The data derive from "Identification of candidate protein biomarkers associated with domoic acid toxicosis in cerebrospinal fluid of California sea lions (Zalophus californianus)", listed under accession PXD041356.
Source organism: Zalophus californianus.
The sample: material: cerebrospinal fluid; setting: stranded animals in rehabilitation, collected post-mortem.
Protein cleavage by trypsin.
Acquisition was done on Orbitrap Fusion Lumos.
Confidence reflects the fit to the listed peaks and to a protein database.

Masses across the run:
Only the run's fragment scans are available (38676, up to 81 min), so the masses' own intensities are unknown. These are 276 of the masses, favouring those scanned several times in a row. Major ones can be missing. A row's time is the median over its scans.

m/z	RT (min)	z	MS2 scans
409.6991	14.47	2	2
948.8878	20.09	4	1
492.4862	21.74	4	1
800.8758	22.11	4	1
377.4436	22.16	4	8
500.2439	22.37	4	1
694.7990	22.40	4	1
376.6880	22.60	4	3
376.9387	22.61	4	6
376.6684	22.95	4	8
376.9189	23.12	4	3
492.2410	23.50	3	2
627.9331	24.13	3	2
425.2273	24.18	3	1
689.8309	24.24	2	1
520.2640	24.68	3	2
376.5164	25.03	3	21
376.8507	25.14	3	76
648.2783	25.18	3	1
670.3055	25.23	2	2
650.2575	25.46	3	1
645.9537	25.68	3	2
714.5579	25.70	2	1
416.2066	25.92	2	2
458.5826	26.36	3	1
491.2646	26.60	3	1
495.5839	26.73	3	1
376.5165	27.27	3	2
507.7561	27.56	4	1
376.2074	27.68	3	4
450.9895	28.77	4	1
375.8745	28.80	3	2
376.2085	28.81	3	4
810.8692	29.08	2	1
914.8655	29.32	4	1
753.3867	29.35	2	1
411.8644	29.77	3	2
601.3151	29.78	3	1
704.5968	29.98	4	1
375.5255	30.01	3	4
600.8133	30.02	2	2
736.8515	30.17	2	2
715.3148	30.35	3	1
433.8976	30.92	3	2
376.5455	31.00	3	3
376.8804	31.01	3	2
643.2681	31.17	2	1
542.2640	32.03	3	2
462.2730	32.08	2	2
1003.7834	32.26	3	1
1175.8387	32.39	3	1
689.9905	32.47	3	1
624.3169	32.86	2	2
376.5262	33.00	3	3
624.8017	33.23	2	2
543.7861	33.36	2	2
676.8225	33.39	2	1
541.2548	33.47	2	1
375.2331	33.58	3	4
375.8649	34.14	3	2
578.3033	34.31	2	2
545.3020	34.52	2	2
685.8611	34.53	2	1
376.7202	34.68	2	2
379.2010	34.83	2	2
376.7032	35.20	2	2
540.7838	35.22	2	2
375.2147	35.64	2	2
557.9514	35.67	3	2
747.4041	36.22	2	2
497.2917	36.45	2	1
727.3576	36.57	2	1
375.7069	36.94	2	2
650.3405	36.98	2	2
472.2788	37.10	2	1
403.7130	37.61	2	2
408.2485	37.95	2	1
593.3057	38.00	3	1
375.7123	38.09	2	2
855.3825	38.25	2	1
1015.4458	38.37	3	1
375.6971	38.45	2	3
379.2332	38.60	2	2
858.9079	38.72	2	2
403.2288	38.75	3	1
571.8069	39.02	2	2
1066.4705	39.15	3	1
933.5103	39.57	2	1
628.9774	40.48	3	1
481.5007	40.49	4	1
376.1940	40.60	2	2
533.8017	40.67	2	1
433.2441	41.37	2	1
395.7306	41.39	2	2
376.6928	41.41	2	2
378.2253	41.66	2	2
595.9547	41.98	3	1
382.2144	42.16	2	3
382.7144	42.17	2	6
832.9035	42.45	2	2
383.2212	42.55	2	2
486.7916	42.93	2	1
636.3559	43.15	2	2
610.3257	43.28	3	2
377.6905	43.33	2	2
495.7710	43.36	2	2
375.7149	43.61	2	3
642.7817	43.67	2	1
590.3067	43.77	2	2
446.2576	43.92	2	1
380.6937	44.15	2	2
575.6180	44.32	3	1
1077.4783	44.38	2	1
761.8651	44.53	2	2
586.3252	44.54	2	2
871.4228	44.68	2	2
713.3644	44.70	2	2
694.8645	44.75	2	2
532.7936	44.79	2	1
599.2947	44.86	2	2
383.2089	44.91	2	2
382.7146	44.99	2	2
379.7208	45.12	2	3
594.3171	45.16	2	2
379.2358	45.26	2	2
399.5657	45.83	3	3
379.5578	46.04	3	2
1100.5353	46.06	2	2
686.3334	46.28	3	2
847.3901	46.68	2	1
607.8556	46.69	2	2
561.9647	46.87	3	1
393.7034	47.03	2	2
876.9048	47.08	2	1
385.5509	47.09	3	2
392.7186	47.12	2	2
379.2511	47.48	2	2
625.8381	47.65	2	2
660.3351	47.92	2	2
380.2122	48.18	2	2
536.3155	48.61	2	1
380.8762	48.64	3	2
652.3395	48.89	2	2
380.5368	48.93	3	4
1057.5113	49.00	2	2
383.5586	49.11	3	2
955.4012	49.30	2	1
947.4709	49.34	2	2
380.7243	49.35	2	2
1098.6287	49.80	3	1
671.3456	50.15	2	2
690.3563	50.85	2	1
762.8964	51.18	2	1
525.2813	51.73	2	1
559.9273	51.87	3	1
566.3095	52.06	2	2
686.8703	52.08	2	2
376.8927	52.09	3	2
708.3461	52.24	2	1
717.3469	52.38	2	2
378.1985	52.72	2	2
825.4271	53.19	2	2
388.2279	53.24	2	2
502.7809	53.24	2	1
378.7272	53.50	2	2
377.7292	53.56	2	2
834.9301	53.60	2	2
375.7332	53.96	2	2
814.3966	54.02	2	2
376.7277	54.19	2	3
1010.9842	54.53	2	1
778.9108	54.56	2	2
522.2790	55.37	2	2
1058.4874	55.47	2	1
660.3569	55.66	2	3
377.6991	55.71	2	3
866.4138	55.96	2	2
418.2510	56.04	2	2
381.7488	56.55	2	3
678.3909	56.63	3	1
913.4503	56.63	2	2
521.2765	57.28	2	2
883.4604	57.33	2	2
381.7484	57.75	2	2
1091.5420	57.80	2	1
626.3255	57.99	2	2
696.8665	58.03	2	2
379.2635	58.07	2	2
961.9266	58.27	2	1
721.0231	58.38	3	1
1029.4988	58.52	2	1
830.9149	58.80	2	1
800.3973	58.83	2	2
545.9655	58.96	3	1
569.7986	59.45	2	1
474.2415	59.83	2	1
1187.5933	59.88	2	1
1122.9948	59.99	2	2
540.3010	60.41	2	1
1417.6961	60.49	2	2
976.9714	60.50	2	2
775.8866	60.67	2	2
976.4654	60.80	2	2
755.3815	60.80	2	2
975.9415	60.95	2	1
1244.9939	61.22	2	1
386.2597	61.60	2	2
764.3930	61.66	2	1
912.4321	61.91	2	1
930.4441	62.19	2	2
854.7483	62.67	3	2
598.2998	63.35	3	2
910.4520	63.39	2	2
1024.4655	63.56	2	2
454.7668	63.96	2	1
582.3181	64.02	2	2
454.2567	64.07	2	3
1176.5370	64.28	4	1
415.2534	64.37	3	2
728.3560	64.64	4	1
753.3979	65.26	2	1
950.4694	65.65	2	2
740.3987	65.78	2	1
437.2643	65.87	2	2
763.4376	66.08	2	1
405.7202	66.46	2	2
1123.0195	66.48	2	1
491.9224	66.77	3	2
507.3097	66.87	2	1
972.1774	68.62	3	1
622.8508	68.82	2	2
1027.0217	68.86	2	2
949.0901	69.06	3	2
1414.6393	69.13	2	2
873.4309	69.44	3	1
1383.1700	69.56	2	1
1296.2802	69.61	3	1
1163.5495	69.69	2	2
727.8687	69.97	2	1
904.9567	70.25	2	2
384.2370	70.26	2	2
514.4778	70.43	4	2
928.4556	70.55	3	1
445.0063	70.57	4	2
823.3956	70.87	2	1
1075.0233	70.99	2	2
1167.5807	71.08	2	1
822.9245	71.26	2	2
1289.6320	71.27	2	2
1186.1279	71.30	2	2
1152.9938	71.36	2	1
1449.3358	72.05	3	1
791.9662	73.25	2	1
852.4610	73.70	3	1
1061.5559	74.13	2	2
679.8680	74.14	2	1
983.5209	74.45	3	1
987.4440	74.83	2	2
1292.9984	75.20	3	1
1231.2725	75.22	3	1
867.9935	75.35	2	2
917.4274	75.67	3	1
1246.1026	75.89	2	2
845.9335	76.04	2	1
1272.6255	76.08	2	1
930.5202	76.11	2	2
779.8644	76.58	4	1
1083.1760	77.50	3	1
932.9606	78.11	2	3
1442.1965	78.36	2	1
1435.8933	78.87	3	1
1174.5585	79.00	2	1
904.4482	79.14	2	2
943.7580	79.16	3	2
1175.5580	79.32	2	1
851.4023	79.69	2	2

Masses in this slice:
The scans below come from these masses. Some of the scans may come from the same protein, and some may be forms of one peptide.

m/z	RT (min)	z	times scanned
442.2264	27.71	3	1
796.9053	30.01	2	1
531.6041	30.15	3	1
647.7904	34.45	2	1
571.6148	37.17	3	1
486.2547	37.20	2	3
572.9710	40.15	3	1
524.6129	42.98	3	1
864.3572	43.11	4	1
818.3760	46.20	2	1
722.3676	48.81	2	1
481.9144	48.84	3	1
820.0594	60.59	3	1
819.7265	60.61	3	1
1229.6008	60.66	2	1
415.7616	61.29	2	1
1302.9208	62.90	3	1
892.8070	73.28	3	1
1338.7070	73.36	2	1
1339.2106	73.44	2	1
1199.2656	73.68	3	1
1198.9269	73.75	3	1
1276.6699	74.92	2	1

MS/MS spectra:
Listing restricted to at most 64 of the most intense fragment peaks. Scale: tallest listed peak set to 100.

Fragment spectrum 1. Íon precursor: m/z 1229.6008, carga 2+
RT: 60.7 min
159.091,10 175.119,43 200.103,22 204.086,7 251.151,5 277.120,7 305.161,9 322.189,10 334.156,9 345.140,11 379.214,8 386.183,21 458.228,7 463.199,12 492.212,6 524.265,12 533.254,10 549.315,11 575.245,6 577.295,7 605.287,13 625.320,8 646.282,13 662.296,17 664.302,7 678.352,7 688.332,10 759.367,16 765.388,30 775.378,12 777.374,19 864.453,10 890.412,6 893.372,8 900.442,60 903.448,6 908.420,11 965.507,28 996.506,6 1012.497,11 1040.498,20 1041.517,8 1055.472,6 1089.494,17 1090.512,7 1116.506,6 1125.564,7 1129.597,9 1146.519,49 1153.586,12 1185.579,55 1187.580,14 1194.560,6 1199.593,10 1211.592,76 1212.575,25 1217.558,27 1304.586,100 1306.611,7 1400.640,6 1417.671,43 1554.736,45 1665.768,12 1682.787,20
Top hit: AQWFEIQHISAGPVQC(cam)NNAMR picked at isotope +1 - fairly high
From: LOW QUALITY PROTEIN: ribonuclease K3-like (LOC113910057, A0A6J2BBR4)
Explained peaks: 175.119 -> y1; 605.287 -> y5; 893.372 -> y7; 1089.494 -> y9; 1146.519 -> y10; 1217.558 -> y11; 1304.586 -> y12; 1417.671 -> y13; 1554.736 -> y14; 1682.787 -> y15; 200.103 -> b2; 386.183 -> b3; 533.254 -> b4; 662.296 -> b5; 775.378 -> b6; 903.448 -> b7; 1040.498 -> b8; 1153.586 -> b9; 1400.640 -> y13-NH3; 1665.768 -> y15-NH3; 1012.497 -> a8; 251.151 -> internal HI; 277.120 -> internal FE; 334.156 -> internal WF; 463.199 -> internal WFE; 159.091 -> Imm-W

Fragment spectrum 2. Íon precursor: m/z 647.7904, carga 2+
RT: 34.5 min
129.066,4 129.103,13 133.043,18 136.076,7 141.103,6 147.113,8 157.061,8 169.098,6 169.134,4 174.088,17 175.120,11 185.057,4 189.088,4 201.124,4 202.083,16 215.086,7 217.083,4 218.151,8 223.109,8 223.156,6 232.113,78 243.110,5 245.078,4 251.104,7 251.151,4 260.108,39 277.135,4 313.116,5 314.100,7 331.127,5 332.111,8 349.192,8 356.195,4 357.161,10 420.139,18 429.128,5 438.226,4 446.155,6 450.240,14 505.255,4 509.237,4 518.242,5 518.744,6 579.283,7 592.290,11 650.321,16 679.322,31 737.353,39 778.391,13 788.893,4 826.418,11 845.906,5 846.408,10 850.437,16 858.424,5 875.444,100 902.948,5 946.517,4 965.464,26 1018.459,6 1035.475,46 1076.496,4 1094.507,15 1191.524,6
Top hit: C(cam)VC(cam)PVSSAVC(cam)R - high
From: EGF-containing fibulin-like extracellular matrix protein 1 (EFEMP1, A0A6J2F5T1)
Explained peaks: 175.120 -> y1; 505.255 -> y4; 592.290 -> y5; 679.322 -> y6; 778.391 -> y7; 875.444 -> y8; 438.226 -> y8^2+; 1035.475 -> y9; 518.242 -> y9^2+; 260.108 -> b2; 420.139 -> b3; 858.424 -> y8-NH3; 1018.459 -> y9-NH3; 509.237 -> y9-H2O^2+; 133.043 -> a1; 232.113 -> a2; 357.161 -> internal VC(cam)P; 518.744 -> y9^2+ iso1
Apparently also in the isolation window: NSEDLSAETMAK, 2+, precursor 648.29. Ions: 147.113 -> y1; 202.083 -> b2; 218.151 -> y2; 331.127 -> b3; 349.192 -> y3; 446.155 -> b4; 450.240 -> y4; 579.283 -> y5; 650.321 -> y6; 737.353 -> y7; 850.437 -> y8; 965.464 -> y9; 1094.507 -> y10

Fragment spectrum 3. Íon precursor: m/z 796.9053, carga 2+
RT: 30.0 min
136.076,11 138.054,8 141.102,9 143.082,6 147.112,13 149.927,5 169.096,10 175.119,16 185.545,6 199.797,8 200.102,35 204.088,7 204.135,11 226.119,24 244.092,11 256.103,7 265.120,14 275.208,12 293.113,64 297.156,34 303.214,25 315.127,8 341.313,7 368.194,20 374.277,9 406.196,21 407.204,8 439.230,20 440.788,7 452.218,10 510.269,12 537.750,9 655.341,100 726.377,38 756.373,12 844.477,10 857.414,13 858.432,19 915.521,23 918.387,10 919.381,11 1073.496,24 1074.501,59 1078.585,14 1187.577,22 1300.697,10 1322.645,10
Top hit: AAGADEYAQQDVVKK - high
From: 2',3'-cyclic-nucleotide 3'-phosphodiesterase (LOC113939250, A0A6J2FLJ9)
Explained peaks: 147.112 -> y1; 275.208 -> y2; 374.277 -> y3; 844.477 -> y7; 915.521 -> y8; 1078.585 -> y9; 1322.645 -> y11; 143.082 -> b2; 200.102 -> b3; 136.076 -> Imm-Y

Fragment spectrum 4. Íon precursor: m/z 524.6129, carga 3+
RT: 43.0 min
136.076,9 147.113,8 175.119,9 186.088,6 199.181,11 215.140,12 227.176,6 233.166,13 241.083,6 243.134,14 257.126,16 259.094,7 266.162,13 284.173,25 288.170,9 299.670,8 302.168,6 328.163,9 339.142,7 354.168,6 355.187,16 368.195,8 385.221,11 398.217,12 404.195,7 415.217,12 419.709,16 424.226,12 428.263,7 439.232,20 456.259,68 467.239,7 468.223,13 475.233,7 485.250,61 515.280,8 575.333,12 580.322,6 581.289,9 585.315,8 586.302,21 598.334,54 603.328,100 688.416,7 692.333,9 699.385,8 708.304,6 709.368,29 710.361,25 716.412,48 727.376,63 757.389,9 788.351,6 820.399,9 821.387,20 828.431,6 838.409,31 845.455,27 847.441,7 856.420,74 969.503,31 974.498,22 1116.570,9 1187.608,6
Top hit: KAGQAFLEELSNHK - high
From: 2',3'-cyclic-nucleotide 3'-phosphodiesterase (LOC113939250, A0A6J2FLJ9)
Explained peaks: 147.113 -> y1; 284.173 -> y2; 398.217 -> y3; 485.250 -> y4; 598.334 -> y5; 299.670 -> y5^2+; 727.376 -> y6; 856.420 -> y7; 969.503 -> y8; 1116.570 -> y9; 1187.608 -> y10; 385.221 -> b4; 456.259 -> b5; 603.328 -> b6; 302.168 -> b6^2+; 716.412 -> b7; 845.455 -> b8; 974.498 -> b9; 266.162 -> y2-H2O; 467.239 -> y4-H2O; 468.223 -> y4-NH3; 580.322 -> y5-H2O; 709.368 -> y6-H2O; 355.187 -> y6-H2O^2+; 838.409 -> y7-H2O; 419.709 -> y7-H2O^2+; 368.195 -> b4-NH3; 439.232 -> b5-NH3; 585.315 -> b6-H2O; 586.302 -> b6-NH3; 699.385 -> b7-NH3; 828.431 -> b8-NH3; 428.263 -> a5; 575.333 -> a6; 688.416 -> a7; 186.088 -> internal GQ; 215.140 -> internal LE-CO; 241.083 -> internal EE-H2O; 243.134 -> internal LE; 257.126 -> internal AGQ; 259.094 -> internal EE; 328.163 -> internal AGQA; 339.142 -> internal SNH; 404.195 -> internal GQAF

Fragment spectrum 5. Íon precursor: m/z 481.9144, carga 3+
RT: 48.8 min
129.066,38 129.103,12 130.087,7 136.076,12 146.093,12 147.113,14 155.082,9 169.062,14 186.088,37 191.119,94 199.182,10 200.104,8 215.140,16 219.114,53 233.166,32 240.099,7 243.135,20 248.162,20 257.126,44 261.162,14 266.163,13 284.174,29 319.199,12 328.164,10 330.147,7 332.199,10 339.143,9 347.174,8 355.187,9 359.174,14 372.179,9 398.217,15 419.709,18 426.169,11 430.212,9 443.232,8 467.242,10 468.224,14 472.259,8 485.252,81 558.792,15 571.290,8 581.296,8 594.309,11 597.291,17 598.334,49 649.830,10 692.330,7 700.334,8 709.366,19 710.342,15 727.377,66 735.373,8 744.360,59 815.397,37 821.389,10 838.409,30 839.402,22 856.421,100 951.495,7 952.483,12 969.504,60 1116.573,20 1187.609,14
Relative to scan 4, this peptide measures about 128.10 Da lighter. Recurring here: scan 4's y3, y4, y5, y6, y7, y8, y9 and y10. Shifted by that mass: scan 4's b4 to 257.126 (b3 here), b5 to 328.164 (b4 here).
Top hit: AGQAFLEELSNHK - high
From: 2',3'-cyclic-nucleotide 3'-phosphodiesterase (LOC113939250, A0A6J2FLJ9)
Explained peaks: 147.113 -> y1; 284.174 -> y2; 398.217 -> y3; 485.252 -> y4; 598.334 -> y5; 727.377 -> y6; 856.421 -> y7; 969.504 -> y8; 1116.573 -> y9; 558.792 -> y9^2+; 1187.609 -> y10; 594.309 -> y10^2+; 129.066 -> b2; 257.126 -> b3; 328.164 -> b4; 129.103 -> y1-H2O; 130.087 -> y1-NH3; 266.163 -> y2-H2O; 467.242 -> y4-H2O; 468.224 -> y4-NH3; 709.366 -> y6-H2O; 355.187 -> y6-H2O^2+; 838.409 -> y7-H2O; 419.709 -> y7-H2O^2+; 951.495 -> y8-H2O; 952.483 -> y8-NH3; 649.830 -> y11-NH3^2+; 240.099 -> b3-NH3; 571.290 -> b6-NH3; 700.334 -> b7-NH3; 186.088 -> internal GQ; 200.104 -> internal QA; 215.140 -> internal LE-CO; 233.166 -> internal FL-CO; 243.135 -> internal LE; 261.162 -> internal FL; 332.199 -> internal AFL; 339.143 -> internal SNH; 347.174 -> internal QAF; 372.179 -> internal LEE
Apparently also in the isolation window: FAFDYATK, 2+, precursor 481.74. Ions: 219.114 -> b2; 248.162 -> y2; 319.199 -> y3; 597.291 -> y5; 744.360 -> y6; 815.397 -> y7

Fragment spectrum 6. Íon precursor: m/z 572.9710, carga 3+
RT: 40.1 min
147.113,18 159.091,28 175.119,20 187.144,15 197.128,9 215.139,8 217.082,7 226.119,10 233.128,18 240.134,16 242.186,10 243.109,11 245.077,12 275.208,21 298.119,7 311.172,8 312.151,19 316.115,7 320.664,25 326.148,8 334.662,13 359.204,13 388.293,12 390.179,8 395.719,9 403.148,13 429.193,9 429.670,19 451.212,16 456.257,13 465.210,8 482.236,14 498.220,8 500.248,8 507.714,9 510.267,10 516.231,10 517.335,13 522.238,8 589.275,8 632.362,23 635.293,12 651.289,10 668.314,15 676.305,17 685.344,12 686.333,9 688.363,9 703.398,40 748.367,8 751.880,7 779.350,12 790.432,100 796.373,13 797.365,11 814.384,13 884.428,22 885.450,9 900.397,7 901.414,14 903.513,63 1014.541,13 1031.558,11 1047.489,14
Top hit: EKNQWQLSADELKK - high
From: 2',3'-cyclic-nucleotide 3'-phosphodiesterase (LOC113939250, A0A6J2FLJ9)
Explained peaks: 147.113 -> y1; 275.208 -> y2; 388.293 -> y3; 517.335 -> y4; 632.362 -> y5; 703.398 -> y6; 790.432 -> y7; 395.719 -> y7^2+; 903.513 -> y8; 500.248 -> b4; 686.333 -> b5; 814.384 -> b6; 1014.541 -> y9-NH3; 240.134 -> b2-H2O; 482.236 -> b4-H2O; 668.314 -> b5-H2O; 334.662 -> b5-H2O^2+; 796.373 -> b6-H2O; 797.365 -> b6-NH3; 217.082 -> internal DE-CO; 242.186 -> internal LK; 243.109 -> internal NQ; 245.077 -> internal DE; 316.115 -> internal ADE; 403.148 -> internal SADE; 159.091 -> Imm-W

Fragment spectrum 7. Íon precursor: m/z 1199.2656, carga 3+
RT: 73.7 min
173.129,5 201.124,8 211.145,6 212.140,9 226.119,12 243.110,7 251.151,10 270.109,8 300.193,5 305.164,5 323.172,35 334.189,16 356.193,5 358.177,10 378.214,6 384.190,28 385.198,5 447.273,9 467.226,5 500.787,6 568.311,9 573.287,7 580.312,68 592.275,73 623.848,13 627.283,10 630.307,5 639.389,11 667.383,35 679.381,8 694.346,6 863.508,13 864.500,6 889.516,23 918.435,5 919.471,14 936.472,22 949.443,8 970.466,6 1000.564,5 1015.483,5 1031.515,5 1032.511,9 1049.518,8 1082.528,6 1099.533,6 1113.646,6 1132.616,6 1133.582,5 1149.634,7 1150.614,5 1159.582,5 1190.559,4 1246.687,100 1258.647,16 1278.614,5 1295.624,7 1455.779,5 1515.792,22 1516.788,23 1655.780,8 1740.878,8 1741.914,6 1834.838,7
Top hit: YSTTLQNQLYTVAC(cam)NPPQPGDPPYPLVPVHLD picked at isotope +1 - fairly high
From: LOW QUALITY PROTEIN: ribonuclease K3-like (LOC113910057, A0A6J2BBR4)
Explained peaks: 384.190 -> y3; 580.312 -> y5; 679.381 -> y6; 889.516 -> y8; 1149.634 -> y10; 1246.687 -> y11; 623.848 -> y11^2+; 1515.792 -> y14; 694.346 -> b6; 918.435 -> b8-H2O; 1031.515 -> b9-H2O; 1032.511 -> b9-NH3; 1295.624 -> b11-H2O; 270.109 -> internal PGD; 323.172 -> internal PPQ; 334.189 -> internal PVH; 356.193 -> internal LQN; 358.177 -> internal PPY; 447.273 -> internal PVHL; 592.275 -> internal PPQPGD; 627.283 -> internal PGDPPY; 667.383 -> internal PPYPLV; 1516.788 -> y14 iso1

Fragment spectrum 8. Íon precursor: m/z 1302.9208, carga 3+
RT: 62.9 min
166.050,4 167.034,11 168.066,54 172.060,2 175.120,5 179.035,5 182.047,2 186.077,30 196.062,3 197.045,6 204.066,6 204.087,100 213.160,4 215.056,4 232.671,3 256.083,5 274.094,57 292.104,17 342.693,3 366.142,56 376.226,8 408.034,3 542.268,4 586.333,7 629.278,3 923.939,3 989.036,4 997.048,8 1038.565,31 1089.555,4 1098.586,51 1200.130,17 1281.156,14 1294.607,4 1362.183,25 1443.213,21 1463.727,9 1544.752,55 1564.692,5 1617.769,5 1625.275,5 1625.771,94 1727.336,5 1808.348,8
Top hit: no peptide assigned

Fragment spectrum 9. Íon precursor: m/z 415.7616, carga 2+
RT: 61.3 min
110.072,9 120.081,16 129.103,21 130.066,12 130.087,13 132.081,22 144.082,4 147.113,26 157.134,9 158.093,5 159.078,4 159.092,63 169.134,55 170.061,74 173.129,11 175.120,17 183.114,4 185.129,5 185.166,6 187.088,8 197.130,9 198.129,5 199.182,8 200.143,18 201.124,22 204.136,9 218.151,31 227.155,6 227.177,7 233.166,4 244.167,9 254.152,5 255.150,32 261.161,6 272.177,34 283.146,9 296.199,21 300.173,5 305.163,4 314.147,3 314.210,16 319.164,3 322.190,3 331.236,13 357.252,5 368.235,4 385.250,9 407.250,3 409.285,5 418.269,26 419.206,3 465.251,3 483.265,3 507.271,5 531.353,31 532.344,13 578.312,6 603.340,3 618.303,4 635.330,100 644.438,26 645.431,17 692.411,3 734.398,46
Top hit: WLLSLAK - high
From: 2',3'-cyclic-nucleotide 3'-phosphodiesterase (LOC113939250, A0A6J2FLJ9)
Explained peaks: 147.113 -> y1; 218.151 -> y2; 331.236 -> y3; 418.269 -> y4; 531.353 -> y5; 644.438 -> y6; 300.173 -> b2; 129.103 -> y1-H2O; 130.087 -> y1-NH3; 201.124 -> y2-NH3; 314.210 -> y3-NH3; 272.177 -> a2; 407.250 -> prec-NH3^2+; 385.250 -> internal LSLA; 159.092 -> Imm-W

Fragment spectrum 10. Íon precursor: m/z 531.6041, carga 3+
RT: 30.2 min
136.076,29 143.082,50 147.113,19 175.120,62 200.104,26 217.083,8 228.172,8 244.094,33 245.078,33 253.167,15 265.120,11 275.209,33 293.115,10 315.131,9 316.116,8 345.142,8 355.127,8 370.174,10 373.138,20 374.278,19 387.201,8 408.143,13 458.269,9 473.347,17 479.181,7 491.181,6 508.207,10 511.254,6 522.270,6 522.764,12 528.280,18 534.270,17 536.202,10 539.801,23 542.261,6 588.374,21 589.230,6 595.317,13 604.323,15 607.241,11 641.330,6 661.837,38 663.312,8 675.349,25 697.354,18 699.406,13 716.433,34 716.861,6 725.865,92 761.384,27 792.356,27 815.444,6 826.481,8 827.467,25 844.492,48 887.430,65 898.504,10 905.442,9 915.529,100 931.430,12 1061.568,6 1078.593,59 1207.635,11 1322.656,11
The same neutral mass as scan 3, at another charge and at about the same time. The peaks in common include that scan's b3, y1, y2, y3, y7, y8, y9 and y11.
Top hit: AAGADEYAQQDVVKK - high
From: 2',3'-cyclic-nucleotide 3'-phosphodiesterase (LOC113939250, A0A6J2FLJ9)
Explained peaks: 147.113 -> y1; 275.209 -> y2; 374.278 -> y3; 473.347 -> y4; 588.374 -> y5; 716.433 -> y6; 844.492 -> y7; 915.529 -> y8; 458.269 -> y8^2+; 1078.593 -> y9; 539.801 -> y9^2+; 1207.635 -> y10; 604.323 -> y10^2+; 1322.656 -> y11; 661.837 -> y11^2+; 697.354 -> y12^2+; 725.865 -> y13^2+; 761.384 -> y14^2+; 143.082 -> b2; 200.104 -> b3; 699.406 -> y6-NH3; 826.481 -> y7-H2O; 827.467 -> y7-NH3; 898.504 -> y8-NH3; 1061.568 -> y9-NH3; 595.317 -> y10-H2O^2+; 716.861 -> y13-H2O^2+; 217.083 -> internal DE-CO; 228.172 -> internal VK; 244.094 -> internal QD; 245.078 -> internal DE; 265.120 -> internal EY-CO; 293.115 -> internal EY; 315.131 -> internal AGAD; 316.116 -> internal ADE; 373.138 -> internal GADE; 408.143 -> internal DEY; 479.181 -> internal ADEY; 136.076 -> Imm-Y

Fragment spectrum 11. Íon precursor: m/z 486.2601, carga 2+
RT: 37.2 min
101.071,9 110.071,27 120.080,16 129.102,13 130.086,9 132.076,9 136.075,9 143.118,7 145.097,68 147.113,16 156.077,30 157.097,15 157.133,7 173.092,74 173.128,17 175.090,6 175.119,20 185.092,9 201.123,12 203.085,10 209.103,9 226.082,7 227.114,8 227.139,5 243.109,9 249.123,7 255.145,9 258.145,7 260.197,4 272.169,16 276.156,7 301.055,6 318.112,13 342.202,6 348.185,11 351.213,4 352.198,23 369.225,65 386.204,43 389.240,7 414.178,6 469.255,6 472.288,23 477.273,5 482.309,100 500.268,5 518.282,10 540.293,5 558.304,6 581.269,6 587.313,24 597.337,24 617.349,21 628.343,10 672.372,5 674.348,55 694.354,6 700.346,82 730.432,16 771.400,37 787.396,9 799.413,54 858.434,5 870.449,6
Top hit: LSPSDSLPR - fairly high
From: 2',3'-cyclic-nucleotide 3'-phosphodiesterase (LOC113939250, A0A6J2FLJ9)
Explained peaks: 175.119 -> y1; 272.169 -> y2; 472.288 -> y4; 587.313 -> y5; 674.348 -> y6; 771.400 -> y7; 386.204 -> y7^2+; 858.434 -> y8; 201.123 -> b2; 700.346 -> b7; 255.145 -> y2-NH3; 173.128 -> a2
Apparently also in the isolation window: NQLVEIEK, 2+, precursor 486.77. Ions: 147.113 -> y1; 243.109 -> b2; 276.156 -> y2; 389.240 -> y3; 518.282 -> y4; 617.349 -> y5; 730.432 -> y6

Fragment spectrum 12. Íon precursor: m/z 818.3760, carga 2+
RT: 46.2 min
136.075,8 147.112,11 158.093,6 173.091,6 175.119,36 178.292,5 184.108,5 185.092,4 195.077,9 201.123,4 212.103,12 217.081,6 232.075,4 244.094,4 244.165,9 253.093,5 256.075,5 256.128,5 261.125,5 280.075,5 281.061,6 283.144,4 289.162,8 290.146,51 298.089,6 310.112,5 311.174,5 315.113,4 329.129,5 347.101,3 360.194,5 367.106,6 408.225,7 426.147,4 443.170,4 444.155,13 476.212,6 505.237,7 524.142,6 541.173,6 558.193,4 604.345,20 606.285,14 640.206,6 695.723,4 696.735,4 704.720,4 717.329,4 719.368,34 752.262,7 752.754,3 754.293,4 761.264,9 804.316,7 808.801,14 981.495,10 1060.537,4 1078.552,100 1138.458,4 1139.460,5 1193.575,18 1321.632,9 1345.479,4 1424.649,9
Top hit: NPCQDPYVLTSENR - high
From: EGF-containing fibulin-like extracellular matrix protein 1 (EFEMP1, A0A6J2F5T1)
Explained peaks: 175.119 -> y1; 289.162 -> y2; 505.237 -> y4; 606.285 -> y5; 719.368 -> y6; 981.495 -> y8; 1078.552 -> y9; 1193.575 -> y10; 1321.632 -> y11; 1424.649 -> y12; 212.103 -> b2; 315.113 -> b3; 443.170 -> b4; 558.193 -> b5; 158.093 -> y1-NH3; 1060.537 -> y9-H2O; 195.077 -> b2-NH3; 298.089 -> b3-NH3; 426.147 -> b4-NH3; 541.173 -> b5-NH3; 184.108 -> a2; 217.081 -> internal SE; 232.075 -> internal CQ; 244.094 -> internal QD; 261.125 -> internal PY; 329.129 -> internal PCQ; 347.101 -> internal CQD; 360.194 -> internal PYV; 444.155 -> internal PCQD; 136.075 -> Imm-Y

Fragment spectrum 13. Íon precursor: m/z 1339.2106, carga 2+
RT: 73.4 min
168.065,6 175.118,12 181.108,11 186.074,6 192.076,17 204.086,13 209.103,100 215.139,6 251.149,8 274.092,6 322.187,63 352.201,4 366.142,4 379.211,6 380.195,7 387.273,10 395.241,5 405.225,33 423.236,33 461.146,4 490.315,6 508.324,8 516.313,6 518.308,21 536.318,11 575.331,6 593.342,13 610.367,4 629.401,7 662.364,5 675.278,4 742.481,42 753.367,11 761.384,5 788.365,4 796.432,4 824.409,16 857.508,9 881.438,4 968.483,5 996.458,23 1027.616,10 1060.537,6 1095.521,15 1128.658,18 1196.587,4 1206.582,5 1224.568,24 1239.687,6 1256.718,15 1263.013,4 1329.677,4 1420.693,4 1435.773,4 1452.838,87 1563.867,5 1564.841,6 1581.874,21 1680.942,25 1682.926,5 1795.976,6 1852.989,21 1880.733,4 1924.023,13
Top hit: AHITLGC(cam)AGDVEPVQTGIDLLEIVR picked at isotope +1 - high
From: 2',3'-cyclic-nucleotide 3'-phosphodiesterase (LOC113939250, A0A6J2FLJ9)
Explained peaks: 175.118 -> y1; 387.273 -> y3; 516.313 -> y4; 629.401 -> y5; 742.481 -> y6; 857.508 -> y7; 1027.616 -> y9; 1128.658 -> y10; 1256.718 -> y11; 1452.838 -> y13; 1581.874 -> y14; 1680.942 -> y15; 1795.976 -> y16; 1852.989 -> y17; 1924.023 -> y18; 209.103 -> b2; 322.187 -> b3; 423.236 -> b4; 536.318 -> b5; 593.342 -> b6; 753.367 -> b7; 824.409 -> b8; 881.438 -> b9; 996.458 -> b10; 1095.521 -> b11; 1224.568 -> b12; 1420.693 -> b14; 1239.687 -> y11-NH3; 1563.867 -> y14-H2O; 1564.841 -> y14-NH3; 405.225 -> b4-H2O; 518.308 -> b5-H2O; 575.331 -> b6-H2O; 181.108 -> a2; 395.241 -> a4; 508.324 -> a5; 1329.677 -> prec-H2O^2+; 215.139 -> internal IT; 251.149 -> internal HI; 352.201 -> internal HIT

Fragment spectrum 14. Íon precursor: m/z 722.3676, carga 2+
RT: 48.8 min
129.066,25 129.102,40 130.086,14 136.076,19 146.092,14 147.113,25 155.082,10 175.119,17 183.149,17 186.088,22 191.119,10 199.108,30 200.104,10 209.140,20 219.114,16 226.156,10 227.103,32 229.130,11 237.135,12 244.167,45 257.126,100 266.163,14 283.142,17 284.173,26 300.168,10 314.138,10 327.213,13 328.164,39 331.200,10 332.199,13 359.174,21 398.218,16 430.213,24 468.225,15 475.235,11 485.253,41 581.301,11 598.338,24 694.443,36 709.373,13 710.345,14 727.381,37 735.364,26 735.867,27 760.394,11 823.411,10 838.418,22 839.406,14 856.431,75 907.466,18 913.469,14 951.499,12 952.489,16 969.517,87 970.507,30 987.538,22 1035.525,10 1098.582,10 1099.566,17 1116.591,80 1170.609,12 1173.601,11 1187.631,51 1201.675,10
Same neutral mass as scan 5, in a different charge state and at about the same time. The peaks in common include scan 5's y3, y4, y5, y6, y7, y8, y9 and y10.
Top hit: AGQAFLEELSNHK - high
From: 2',3'-cyclic-nucleotide 3'-phosphodiesterase (LOC113939250, A0A6J2FLJ9)
Explained peaks: 147.113 -> y1; 284.173 -> y2; 398.218 -> y3; 485.253 -> y4; 598.338 -> y5; 727.381 -> y6; 856.431 -> y7; 969.517 -> y8; 1116.591 -> y9; 1187.631 -> y10; 129.066 -> b2; 257.126 -> b3; 328.164 -> b4; 475.235 -> b5; 129.102 -> y1-H2O; 130.086 -> y1-NH3; 266.163 -> y2-H2O; 468.225 -> y4-NH3; 581.301 -> y5-NH3; 709.373 -> y6-H2O; 710.345 -> y6-NH3; 838.418 -> y7-H2O; 839.406 -> y7-NH3; 951.499 -> y8-H2O; 952.489 -> y8-NH3; 1098.582 -> y9-H2O; 1099.566 -> y9-NH3; 1170.609 -> y10-NH3; 229.130 -> a3; 300.168 -> a4; 186.088 -> internal GQ; 191.119 -> internal AF-CO; 200.104 -> internal QA; 219.114 -> internal AF; 332.199 -> internal AFL

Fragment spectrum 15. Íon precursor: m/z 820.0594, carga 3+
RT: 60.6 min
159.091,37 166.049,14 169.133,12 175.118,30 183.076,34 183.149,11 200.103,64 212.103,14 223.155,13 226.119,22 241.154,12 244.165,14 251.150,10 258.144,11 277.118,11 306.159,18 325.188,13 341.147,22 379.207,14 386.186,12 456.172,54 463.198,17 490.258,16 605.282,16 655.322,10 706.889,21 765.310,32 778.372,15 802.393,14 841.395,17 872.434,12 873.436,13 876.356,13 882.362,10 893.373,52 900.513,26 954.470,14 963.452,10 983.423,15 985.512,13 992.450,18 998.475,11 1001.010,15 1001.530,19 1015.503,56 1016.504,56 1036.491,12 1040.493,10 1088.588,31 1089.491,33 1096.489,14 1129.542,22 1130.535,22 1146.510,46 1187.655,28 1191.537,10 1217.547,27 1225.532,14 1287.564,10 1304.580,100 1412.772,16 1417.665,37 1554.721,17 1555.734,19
Top hit: AQWFEIQHISAGPVQC(cam)NNAMR picked at isotope +1 - high
From: LOW QUALITY PROTEIN: ribonuclease K3-like (LOC113910057, A0A6J2BBR4)
Explained peaks: 175.118 -> y1; 306.159 -> y2; 605.282 -> y5; 765.310 -> y6; 893.373 -> y7; 1089.491 -> y9; 1146.510 -> y10; 1217.547 -> y11; 1304.580 -> y12; 1417.665 -> y13; 1554.721 -> y14; 1036.491 -> y18^2+; 200.103 -> b2; 386.186 -> b3; 1040.493 -> b8; 1287.564 -> y12-NH3; 183.076 -> b2-NH3; 223.155 -> internal HI-CO; 226.119 -> internal AGP; 251.150 -> internal HI; 277.118 -> internal FE; 325.188 -> internal PVQ; 379.207 -> internal IQH; 463.198 -> internal WFE; 159.091 -> Imm-W; 1555.734 -> y14 iso1

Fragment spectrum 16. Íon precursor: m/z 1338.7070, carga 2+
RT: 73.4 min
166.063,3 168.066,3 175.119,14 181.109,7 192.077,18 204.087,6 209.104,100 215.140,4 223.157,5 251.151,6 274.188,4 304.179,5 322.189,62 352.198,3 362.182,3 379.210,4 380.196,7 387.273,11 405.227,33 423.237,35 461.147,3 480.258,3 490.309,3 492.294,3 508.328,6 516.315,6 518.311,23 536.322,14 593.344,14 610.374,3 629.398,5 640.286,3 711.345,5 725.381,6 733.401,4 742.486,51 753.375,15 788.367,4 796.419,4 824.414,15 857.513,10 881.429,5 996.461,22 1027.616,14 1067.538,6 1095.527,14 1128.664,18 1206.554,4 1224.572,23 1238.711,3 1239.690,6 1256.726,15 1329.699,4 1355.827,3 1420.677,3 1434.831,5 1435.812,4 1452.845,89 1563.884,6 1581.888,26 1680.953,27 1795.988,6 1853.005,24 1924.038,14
Top hit: AHITLGC(cam)AGDVEPVQTGIDLLEIVR - high
From: 2',3'-cyclic-nucleotide 3'-phosphodiesterase (LOC113939250, A0A6J2FLJ9)
Explained peaks: 175.119 -> y1; 274.188 -> y2; 387.273 -> y3; 516.315 -> y4; 629.398 -> y5; 742.486 -> y6; 857.513 -> y7; 1027.616 -> y9; 1128.664 -> y10; 1256.726 -> y11; 1452.845 -> y13; 1581.888 -> y14; 1680.953 -> y15; 1795.988 -> y16; 1853.005 -> y17; 1924.038 -> y18; 209.104 -> b2; 322.189 -> b3; 423.237 -> b4; 536.322 -> b5; 593.344 -> b6; 753.375 -> b7; 824.414 -> b8; 881.429 -> b9; 996.461 -> b10; 1095.527 -> b11; 1224.572 -> b12; 1238.711 -> y11-H2O; 1239.690 -> y11-NH3; 1434.831 -> y13-H2O; 1435.812 -> y13-NH3; 1563.884 -> y14-H2O; 304.179 -> b3-H2O; 405.227 -> b4-H2O; 518.311 -> b5-H2O; 1206.554 -> b12-H2O; 181.109 -> a2; 508.328 -> a5; 725.381 -> a7; 796.419 -> a8; 1067.538 -> a11; 1329.699 -> prec-H2O^2+; 215.140 -> internal IT; 223.157 -> internal HI-CO; 251.151 -> internal HI; 352.198 -> internal HIT

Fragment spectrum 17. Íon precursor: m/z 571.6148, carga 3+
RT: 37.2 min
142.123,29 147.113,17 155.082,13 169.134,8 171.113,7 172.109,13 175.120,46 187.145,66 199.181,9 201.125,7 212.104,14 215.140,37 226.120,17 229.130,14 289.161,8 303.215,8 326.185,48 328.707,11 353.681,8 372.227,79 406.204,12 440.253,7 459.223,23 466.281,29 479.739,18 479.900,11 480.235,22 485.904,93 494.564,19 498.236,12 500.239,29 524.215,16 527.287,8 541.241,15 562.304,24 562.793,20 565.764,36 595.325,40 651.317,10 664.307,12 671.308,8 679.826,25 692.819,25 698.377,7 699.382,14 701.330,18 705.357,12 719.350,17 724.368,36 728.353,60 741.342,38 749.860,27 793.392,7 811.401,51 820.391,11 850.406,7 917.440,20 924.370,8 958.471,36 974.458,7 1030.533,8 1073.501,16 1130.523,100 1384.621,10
Top hit: ITPGGRGDFSEEYKR picked at isotope +1 - fairly high
From: 2',3'-cyclic-nucleotide 3'-phosphodiesterase (LOC113939250, A0A6J2FLJ9)
Explained peaks: 175.120 -> y1; 303.215 -> y2; 466.281 -> y3; 595.325 -> y4; 724.368 -> y5; 811.401 -> y6; 406.204 -> y6^2+; 958.471 -> y7; 479.739 -> y7^2+; 1073.501 -> y8; 1130.523 -> y9; 565.764 -> y9^2+; 215.140 -> b2; 289.161 -> y4-H2O^2+; 353.681 -> y5-H2O^2+; 793.392 -> y6-H2O; 187.145 -> a2; 212.104 -> internal PGG

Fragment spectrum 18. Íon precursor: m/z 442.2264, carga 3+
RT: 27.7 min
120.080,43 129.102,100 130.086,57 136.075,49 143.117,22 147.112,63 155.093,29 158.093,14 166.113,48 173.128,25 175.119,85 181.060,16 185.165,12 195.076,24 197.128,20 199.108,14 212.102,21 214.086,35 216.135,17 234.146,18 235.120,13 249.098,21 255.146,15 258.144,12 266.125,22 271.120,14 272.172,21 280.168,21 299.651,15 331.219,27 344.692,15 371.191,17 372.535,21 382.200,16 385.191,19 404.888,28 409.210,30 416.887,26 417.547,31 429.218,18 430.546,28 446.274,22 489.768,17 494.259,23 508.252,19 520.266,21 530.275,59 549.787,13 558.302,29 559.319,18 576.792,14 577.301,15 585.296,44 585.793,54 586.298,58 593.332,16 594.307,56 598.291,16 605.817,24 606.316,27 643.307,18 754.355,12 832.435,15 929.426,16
Top hit: HQIEEELDRR - high
From: Huntingtin (HTT, A0A6J2DKF6)
Explained peaks: 175.119 -> y1; 331.219 -> y2; 166.113 -> y2^2+; 280.168 -> y4^2+; 344.692 -> y5^2+; 409.210 -> y6^2+; 530.275 -> y8^2+; 594.307 -> y9^2+; 266.125 -> b2; 508.252 -> b4; 158.093 -> y1-NH3; 429.218 -> y3-NH3; 929.426 -> y7-NH3; 585.296 -> y9-H2O^2+; 585.793 -> y9-NH3^2+; 249.098 -> b2-NH3; 371.191 -> internal QIE; 586.298 -> y9-NH3^2+ iso1

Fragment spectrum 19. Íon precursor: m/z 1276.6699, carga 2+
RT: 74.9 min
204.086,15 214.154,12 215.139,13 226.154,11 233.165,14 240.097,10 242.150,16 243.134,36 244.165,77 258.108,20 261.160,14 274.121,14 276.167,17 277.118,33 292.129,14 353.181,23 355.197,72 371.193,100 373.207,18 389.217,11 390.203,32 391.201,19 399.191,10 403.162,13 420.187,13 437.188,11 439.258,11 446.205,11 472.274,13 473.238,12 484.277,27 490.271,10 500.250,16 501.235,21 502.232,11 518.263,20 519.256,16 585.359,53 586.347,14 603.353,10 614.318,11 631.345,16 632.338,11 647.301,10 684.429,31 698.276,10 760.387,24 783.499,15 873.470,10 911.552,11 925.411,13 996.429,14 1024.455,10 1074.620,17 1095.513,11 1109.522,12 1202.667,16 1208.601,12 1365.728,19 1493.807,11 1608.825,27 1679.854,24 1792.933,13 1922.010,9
Top hit: LEQLFELADQYQYQVVLVEPK - high
From: 2',3'-cyclic-nucleotide 3'-phosphodiesterase (LOC113939250, A0A6J2FLJ9)
Explained peaks: 244.165 -> y2; 373.207 -> y3; 472.274 -> y4; 585.359 -> y5; 684.429 -> y6; 783.499 -> y7; 911.552 -> y8; 1074.620 -> y9; 1202.667 -> y10; 1365.728 -> y11; 1493.807 -> y12; 1608.825 -> y13; 1679.854 -> y14; 1792.933 -> y15; 1922.010 -> y16; 243.134 -> b2; 371.193 -> b3; 484.277 -> b4; 631.345 -> b5; 760.387 -> b6; 873.470 -> b7; 226.154 -> y2-H2O; 355.197 -> y3-H2O; 353.181 -> b3-H2O; 614.318 -> b5-NH3; 215.139 -> a2; 603.353 -> a5; 214.154 -> internal QL-CO; 233.165 -> internal LF-CO; 240.097 -> internal EQ-H2O; 242.150 -> internal QL; 258.108 -> internal EQ; 261.160 -> internal LF; 277.118 -> internal FE; 292.129 -> internal QY; 389.217 -> internal QLF; 390.203 -> internal LFE; 420.187 -> internal QYQ; 439.258 -> internal LVEP; 518.263 -> internal EQLF; 519.256 -> internal QYQV

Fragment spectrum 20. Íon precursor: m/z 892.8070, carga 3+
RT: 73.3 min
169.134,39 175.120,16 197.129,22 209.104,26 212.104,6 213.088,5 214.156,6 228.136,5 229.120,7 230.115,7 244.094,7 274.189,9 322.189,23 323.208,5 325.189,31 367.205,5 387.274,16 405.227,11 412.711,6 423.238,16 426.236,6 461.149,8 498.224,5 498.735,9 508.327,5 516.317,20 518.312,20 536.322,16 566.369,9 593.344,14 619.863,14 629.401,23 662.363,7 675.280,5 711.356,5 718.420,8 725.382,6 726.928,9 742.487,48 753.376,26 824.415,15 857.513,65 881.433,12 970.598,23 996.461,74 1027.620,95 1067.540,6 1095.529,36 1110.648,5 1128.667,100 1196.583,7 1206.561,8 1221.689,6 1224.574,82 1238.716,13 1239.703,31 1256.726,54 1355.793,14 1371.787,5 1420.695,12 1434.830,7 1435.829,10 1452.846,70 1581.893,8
The same neutral mass as scan 16, in a different charge state and at about the same time. Shared peaks include scan 16's y5, y6, y7, y9, y10, y11, y13 and y14.
Top hit: AHITLGC(cam)AGDVEPVQTGIDLLEIVR - high
From: 2',3'-cyclic-nucleotide 3'-phosphodiesterase (LOC113939250, A0A6J2FLJ9)
Explained peaks: 175.120 -> y1; 274.189 -> y2; 387.274 -> y3; 516.317 -> y4; 629.401 -> y5; 742.487 -> y6; 857.513 -> y7; 970.598 -> y8; 1027.620 -> y9; 1128.667 -> y10; 1256.726 -> y11; 1355.793 -> y12; 1452.846 -> y13; 726.928 -> y13^2+; 1581.893 -> y14; 209.104 -> b2; 322.189 -> b3; 423.238 -> b4; 536.322 -> b5; 593.344 -> b6; 753.376 -> b7; 824.415 -> b8; 412.711 -> b8^2+; 881.433 -> b9; 996.461 -> b10; 498.735 -> b10^2+; 1095.529 -> b11; 1224.574 -> b12; 1420.695 -> b14; 1110.648 -> y10-H2O; 1238.716 -> y11-H2O; 1239.703 -> y11-NH3; 619.863 -> y11-H2O^2+; 1434.830 -> y13-H2O; 1435.829 -> y13-NH3; 718.420 -> y13-NH3^2+; 405.227 -> b4-H2O; 518.312 -> b5-H2O; 1206.561 -> b12-H2O; 508.327 -> a5; 725.382 -> a7; 1067.540 -> a11; 1196.583 -> a12; 169.134 -> internal PV-CO; 197.129 -> internal PV; 212.104 -> internal QT-H2O; 228.136 -> internal VQ; 229.120 -> internal VE; 230.115 -> internal QT; 244.094 -> internal AGD; 325.189 -> internal PVQ; 426.236 -> internal PVQT

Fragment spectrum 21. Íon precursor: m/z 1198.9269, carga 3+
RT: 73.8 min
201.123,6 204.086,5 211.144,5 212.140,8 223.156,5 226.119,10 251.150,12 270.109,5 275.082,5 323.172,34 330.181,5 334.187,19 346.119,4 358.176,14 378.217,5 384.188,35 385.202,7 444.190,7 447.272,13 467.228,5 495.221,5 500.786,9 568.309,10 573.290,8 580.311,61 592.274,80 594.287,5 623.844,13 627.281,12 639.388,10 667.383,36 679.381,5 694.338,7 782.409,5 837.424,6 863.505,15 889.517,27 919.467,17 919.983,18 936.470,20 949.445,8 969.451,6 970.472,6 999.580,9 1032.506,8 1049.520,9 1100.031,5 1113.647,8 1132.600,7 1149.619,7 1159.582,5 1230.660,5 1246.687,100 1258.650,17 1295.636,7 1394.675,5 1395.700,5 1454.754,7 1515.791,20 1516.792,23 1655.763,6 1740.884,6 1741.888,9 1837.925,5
Top hit: YSTTLQNQLYTVAC(cam)NPPQPGDPPYPLVPVHLD - fairly high
From: LOW QUALITY PROTEIN: ribonuclease K3-like (LOC113910057, A0A6J2BBR4)
Explained peaks: 384.188 -> y3; 580.311 -> y5; 679.381 -> y6; 889.517 -> y8; 1149.619 -> y10; 1246.687 -> y11; 623.844 -> y11^2+; 1515.791 -> y14; 1740.884 -> y16; 1837.925 -> y17; 919.467 -> y17^2+; 694.338 -> b6; 1049.520 -> b9; 1032.506 -> b9-NH3; 1295.636 -> b11-H2O; 1394.675 -> b12-H2O; 1395.700 -> b12-NH3; 270.109 -> internal PGD; 323.172 -> internal PPQ; 334.187 -> internal PVH; 346.119 -> internal AC(cam)N; 358.176 -> internal PPY; 447.272 -> internal PVHL; 495.221 -> internal PQPGD; 568.309 -> internal PPYPL; 592.274 -> internal PPQPGD; 627.281 -> internal PGDPPY; 667.383 -> internal PPYPLV; 1516.792 -> y14 iso1; 1741.888 -> y16 iso1

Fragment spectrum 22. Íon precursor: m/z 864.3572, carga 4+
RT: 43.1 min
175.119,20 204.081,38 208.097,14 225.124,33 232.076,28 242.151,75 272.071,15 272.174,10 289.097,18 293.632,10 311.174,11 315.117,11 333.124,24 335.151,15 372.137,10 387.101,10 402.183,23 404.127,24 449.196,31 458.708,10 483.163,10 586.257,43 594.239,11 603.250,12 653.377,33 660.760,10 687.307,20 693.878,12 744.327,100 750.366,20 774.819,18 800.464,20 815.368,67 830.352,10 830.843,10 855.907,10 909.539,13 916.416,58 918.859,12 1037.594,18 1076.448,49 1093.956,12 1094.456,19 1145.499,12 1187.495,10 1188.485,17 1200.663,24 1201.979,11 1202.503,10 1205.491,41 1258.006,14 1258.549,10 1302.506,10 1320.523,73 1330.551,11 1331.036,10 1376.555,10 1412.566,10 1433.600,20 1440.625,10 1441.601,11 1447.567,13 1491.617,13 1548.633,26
Top hit: IQC(cam)ATGYEQSEHNVC(cam)QDIDEC(cam)TAGTHNC(cam)R picked at isotope +1 - medium; else IQC(cam)ATGYEQ(deam)SEHNVC(cam)QDIDEC(cam)TAGTHNC(cam)R - very low; else IQC(cam)ATGYEQSEHN(deam)VC(cam)QDIDEC(cam)TAGTHNC(cam)R - very low
From: EGF-containing fibulin-like extracellular matrix protein 1 (EFEMP1, A0A6J2F5T1)
Explained peaks (best match): 175.119 -> y1; 335.151 -> y2; 449.196 -> y3; 586.257 -> y4; 293.632 -> y4^2+; 687.307 -> y5; 744.327 -> y6; 815.368 -> y7; 916.416 -> y8; 458.708 -> y8^2+; 1076.448 -> y9; 1205.491 -> y10; 603.250 -> y10^2+; 1320.523 -> y11; 660.760 -> y11^2+; 1433.600 -> y12; 1548.633 -> y13; 774.819 -> y13^2+; 918.859 -> y15^2+; 1093.956 -> y18^2+; 1201.979 -> y20^2+; 1330.551 -> y22^2+; 242.151 -> b2; 402.183 -> b3; 1187.495 -> y10-H2O; 1188.485 -> y10-NH3; 594.239 -> y10-H2O^2+; 1302.506 -> y11-H2O; 225.124 -> b2-NH3; 204.081 -> internal C(cam)A-CO; 232.076 -> internal C(cam)A; 289.097 -> internal QC(cam); 315.117 -> internal C(cam)AT-H2O; 333.124 -> internal C(cam)AT; 404.127 -> internal C(cam)QD; 1094.456 -> y18^2+ iso1

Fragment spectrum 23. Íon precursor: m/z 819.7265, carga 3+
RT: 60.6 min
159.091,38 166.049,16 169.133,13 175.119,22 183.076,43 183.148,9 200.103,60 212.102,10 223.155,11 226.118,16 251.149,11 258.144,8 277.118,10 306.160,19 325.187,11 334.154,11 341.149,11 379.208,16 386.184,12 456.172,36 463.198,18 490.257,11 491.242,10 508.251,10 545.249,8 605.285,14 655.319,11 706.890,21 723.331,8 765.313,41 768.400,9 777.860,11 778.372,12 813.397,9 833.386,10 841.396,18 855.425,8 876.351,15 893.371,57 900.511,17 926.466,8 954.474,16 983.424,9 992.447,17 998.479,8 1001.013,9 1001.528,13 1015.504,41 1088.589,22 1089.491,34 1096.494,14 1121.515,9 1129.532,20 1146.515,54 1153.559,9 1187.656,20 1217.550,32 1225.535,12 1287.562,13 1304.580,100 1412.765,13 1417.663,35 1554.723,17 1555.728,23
Top hit: AQWFEIQHISAGPVQC(cam)NNAMR - high
From: LOW QUALITY PROTEIN: ribonuclease K3-like (LOC113910057, A0A6J2BBR4)
Explained peaks: 175.119 -> y1; 306.160 -> y2; 491.242 -> y4; 605.285 -> y5; 765.313 -> y6; 893.371 -> y7; 992.447 -> y8; 1089.491 -> y9; 545.249 -> y9^2+; 1146.515 -> y10; 1217.550 -> y11; 1304.580 -> y12; 1417.663 -> y13; 1554.723 -> y14; 777.860 -> y14^2+; 1129.532 -> y19^2+; 200.103 -> b2; 386.184 -> b3; 876.351 -> y7-NH3; 1287.562 -> y12-NH3; 833.386 -> y15-NH3^2+; 183.076 -> b2-NH3; 223.155 -> internal HI-CO; 226.118 -> internal AGP; 251.149 -> internal HI; 277.118 -> internal FE; 325.187 -> internal PVQ; 334.154 -> internal WF; 379.208 -> internal IQH; 463.198 -> internal WFE; 508.251 -> internal EIQH; 159.091 -> Imm-W; 1555.728 -> y14 iso1

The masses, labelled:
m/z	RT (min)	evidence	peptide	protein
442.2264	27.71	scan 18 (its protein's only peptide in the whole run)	HQIEEELDRR	HTT (rests on one peptide)
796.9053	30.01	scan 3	AAGADEYAQQDVVKK	2',3'-cyclic-nucleotide 3'-phosphodiesterase (A0A6J2FLJ9)
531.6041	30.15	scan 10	AAGADEYAQQDVVKK	2',3'-cyclic-nucleotide 3'-phosphodiesterase (A0A6J2FLJ9)
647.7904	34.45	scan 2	C(cam)VC(cam)PVSSAVC(cam)R	EFEMP1
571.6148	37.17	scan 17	ITPGGRGDFSEEYKR picked at isotope +1	2',3'-cyclic-nucleotide 3'-phosphodiesterase (A0A6J2FLJ9)
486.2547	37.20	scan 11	LSPSDSLPR	2',3'-cyclic-nucleotide 3'-phosphodiesterase (A0A6J2FLJ9)
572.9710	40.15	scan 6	EKNQWQLSADELKK	2',3'-cyclic-nucleotide 3'-phosphodiesterase (A0A6J2FLJ9)
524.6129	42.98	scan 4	KAGQAFLEELSNHK	2',3'-cyclic-nucleotide 3'-phosphodiesterase (A0A6J2FLJ9)
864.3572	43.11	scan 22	IQC(cam)ATGYEQSEHNVC(cam)QDIDEC(cam)TAGTHNC(cam)R picked at isotope +1 (modification uncertain)	EFEMP1
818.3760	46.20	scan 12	NPCQDPYVLTSENR	EFEMP1
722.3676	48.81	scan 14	AGQAFLEELSNHK	2',3'-cyclic-nucleotide 3'-phosphodiesterase (A0A6J2FLJ9)
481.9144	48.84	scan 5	AGQAFLEELSNHK	2',3'-cyclic-nucleotide 3'-phosphodiesterase (A0A6J2FLJ9)
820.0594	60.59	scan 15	AQWFEIQHISAGPVQC(cam)NNAMR picked at isotope +1	LOW QUALITY PROTEIN: ribonuclease K3-like (A0A6J2BBR4)
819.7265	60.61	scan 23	AQWFEIQHISAGPVQC(cam)NNAMR	LOW QUALITY PROTEIN: ribonuclease K3-like (A0A6J2BBR4)
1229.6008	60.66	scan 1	AQWFEIQHISAGPVQC(cam)NNAMR picked at isotope +1	LOW QUALITY PROTEIN: ribonuclease K3-like (A0A6J2BBR4)
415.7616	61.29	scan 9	WLLSLAK	2',3'-cyclic-nucleotide 3'-phosphodiesterase (A0A6J2FLJ9)
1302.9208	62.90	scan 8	not assigned	-
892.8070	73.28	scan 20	AHITLGC(cam)AGDVEPVQTGIDLLEIVR	2',3'-cyclic-nucleotide 3'-phosphodiesterase (A0A6J2FLJ9)
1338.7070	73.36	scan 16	AHITLGC(cam)AGDVEPVQTGIDLLEIVR	2',3'-cyclic-nucleotide 3'-phosphodiesterase (A0A6J2FLJ9)
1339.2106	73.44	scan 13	AHITLGC(cam)AGDVEPVQTGIDLLEIVR picked at isotope +1	2',3'-cyclic-nucleotide 3'-phosphodiesterase (A0A6J2FLJ9)
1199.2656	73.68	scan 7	YSTTLQNQLYTVAC(cam)NPPQPGDPPYPLVPVHLD picked at isotope +1	LOW QUALITY PROTEIN: ribonuclease K3-like (A0A6J2BBR4)
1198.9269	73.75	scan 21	YSTTLQNQLYTVAC(cam)NPPQPGDPPYPLVPVHLD	LOW QUALITY PROTEIN: ribonuclease K3-like (A0A6J2BBR4)
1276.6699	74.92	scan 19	LEQLFELADQYQYQVVLVEPK	2',3'-cyclic-nucleotide 3'-phosphodiesterase (A0A6J2FLJ9)

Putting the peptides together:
- Scans 1, 7, 15, 21 and 23: 2 peptides of LOW QUALITY PROTEIN: ribonuclease K3-like (LOC113910057, A0A6J2BBR4). These scans cover residues 134-154 and 219-250 of its 250 residues.
- Scans 2, 12 and 22: 3 peptides of EGF-containing fibulin-like extracellular matrix protein 1 (EFEMP1, A0A6J2F5T1). These scans cover residues 166-194 and 372-396 of its 502 residues.
- Scans 3, 4, 5, 6, 9, 10, 11, 13, 14, 16, 17, 19 and 20: 9 peptides of 2',3'-cyclic-nucleotide 3'-phosphodiesterase (LOC113939250, A0A6J2FLJ9). These scans cover residues 88-102, 130-150, 162-175, 203-216, 261-275, 316-324, 328-352 and 379-385 of its 420 residues.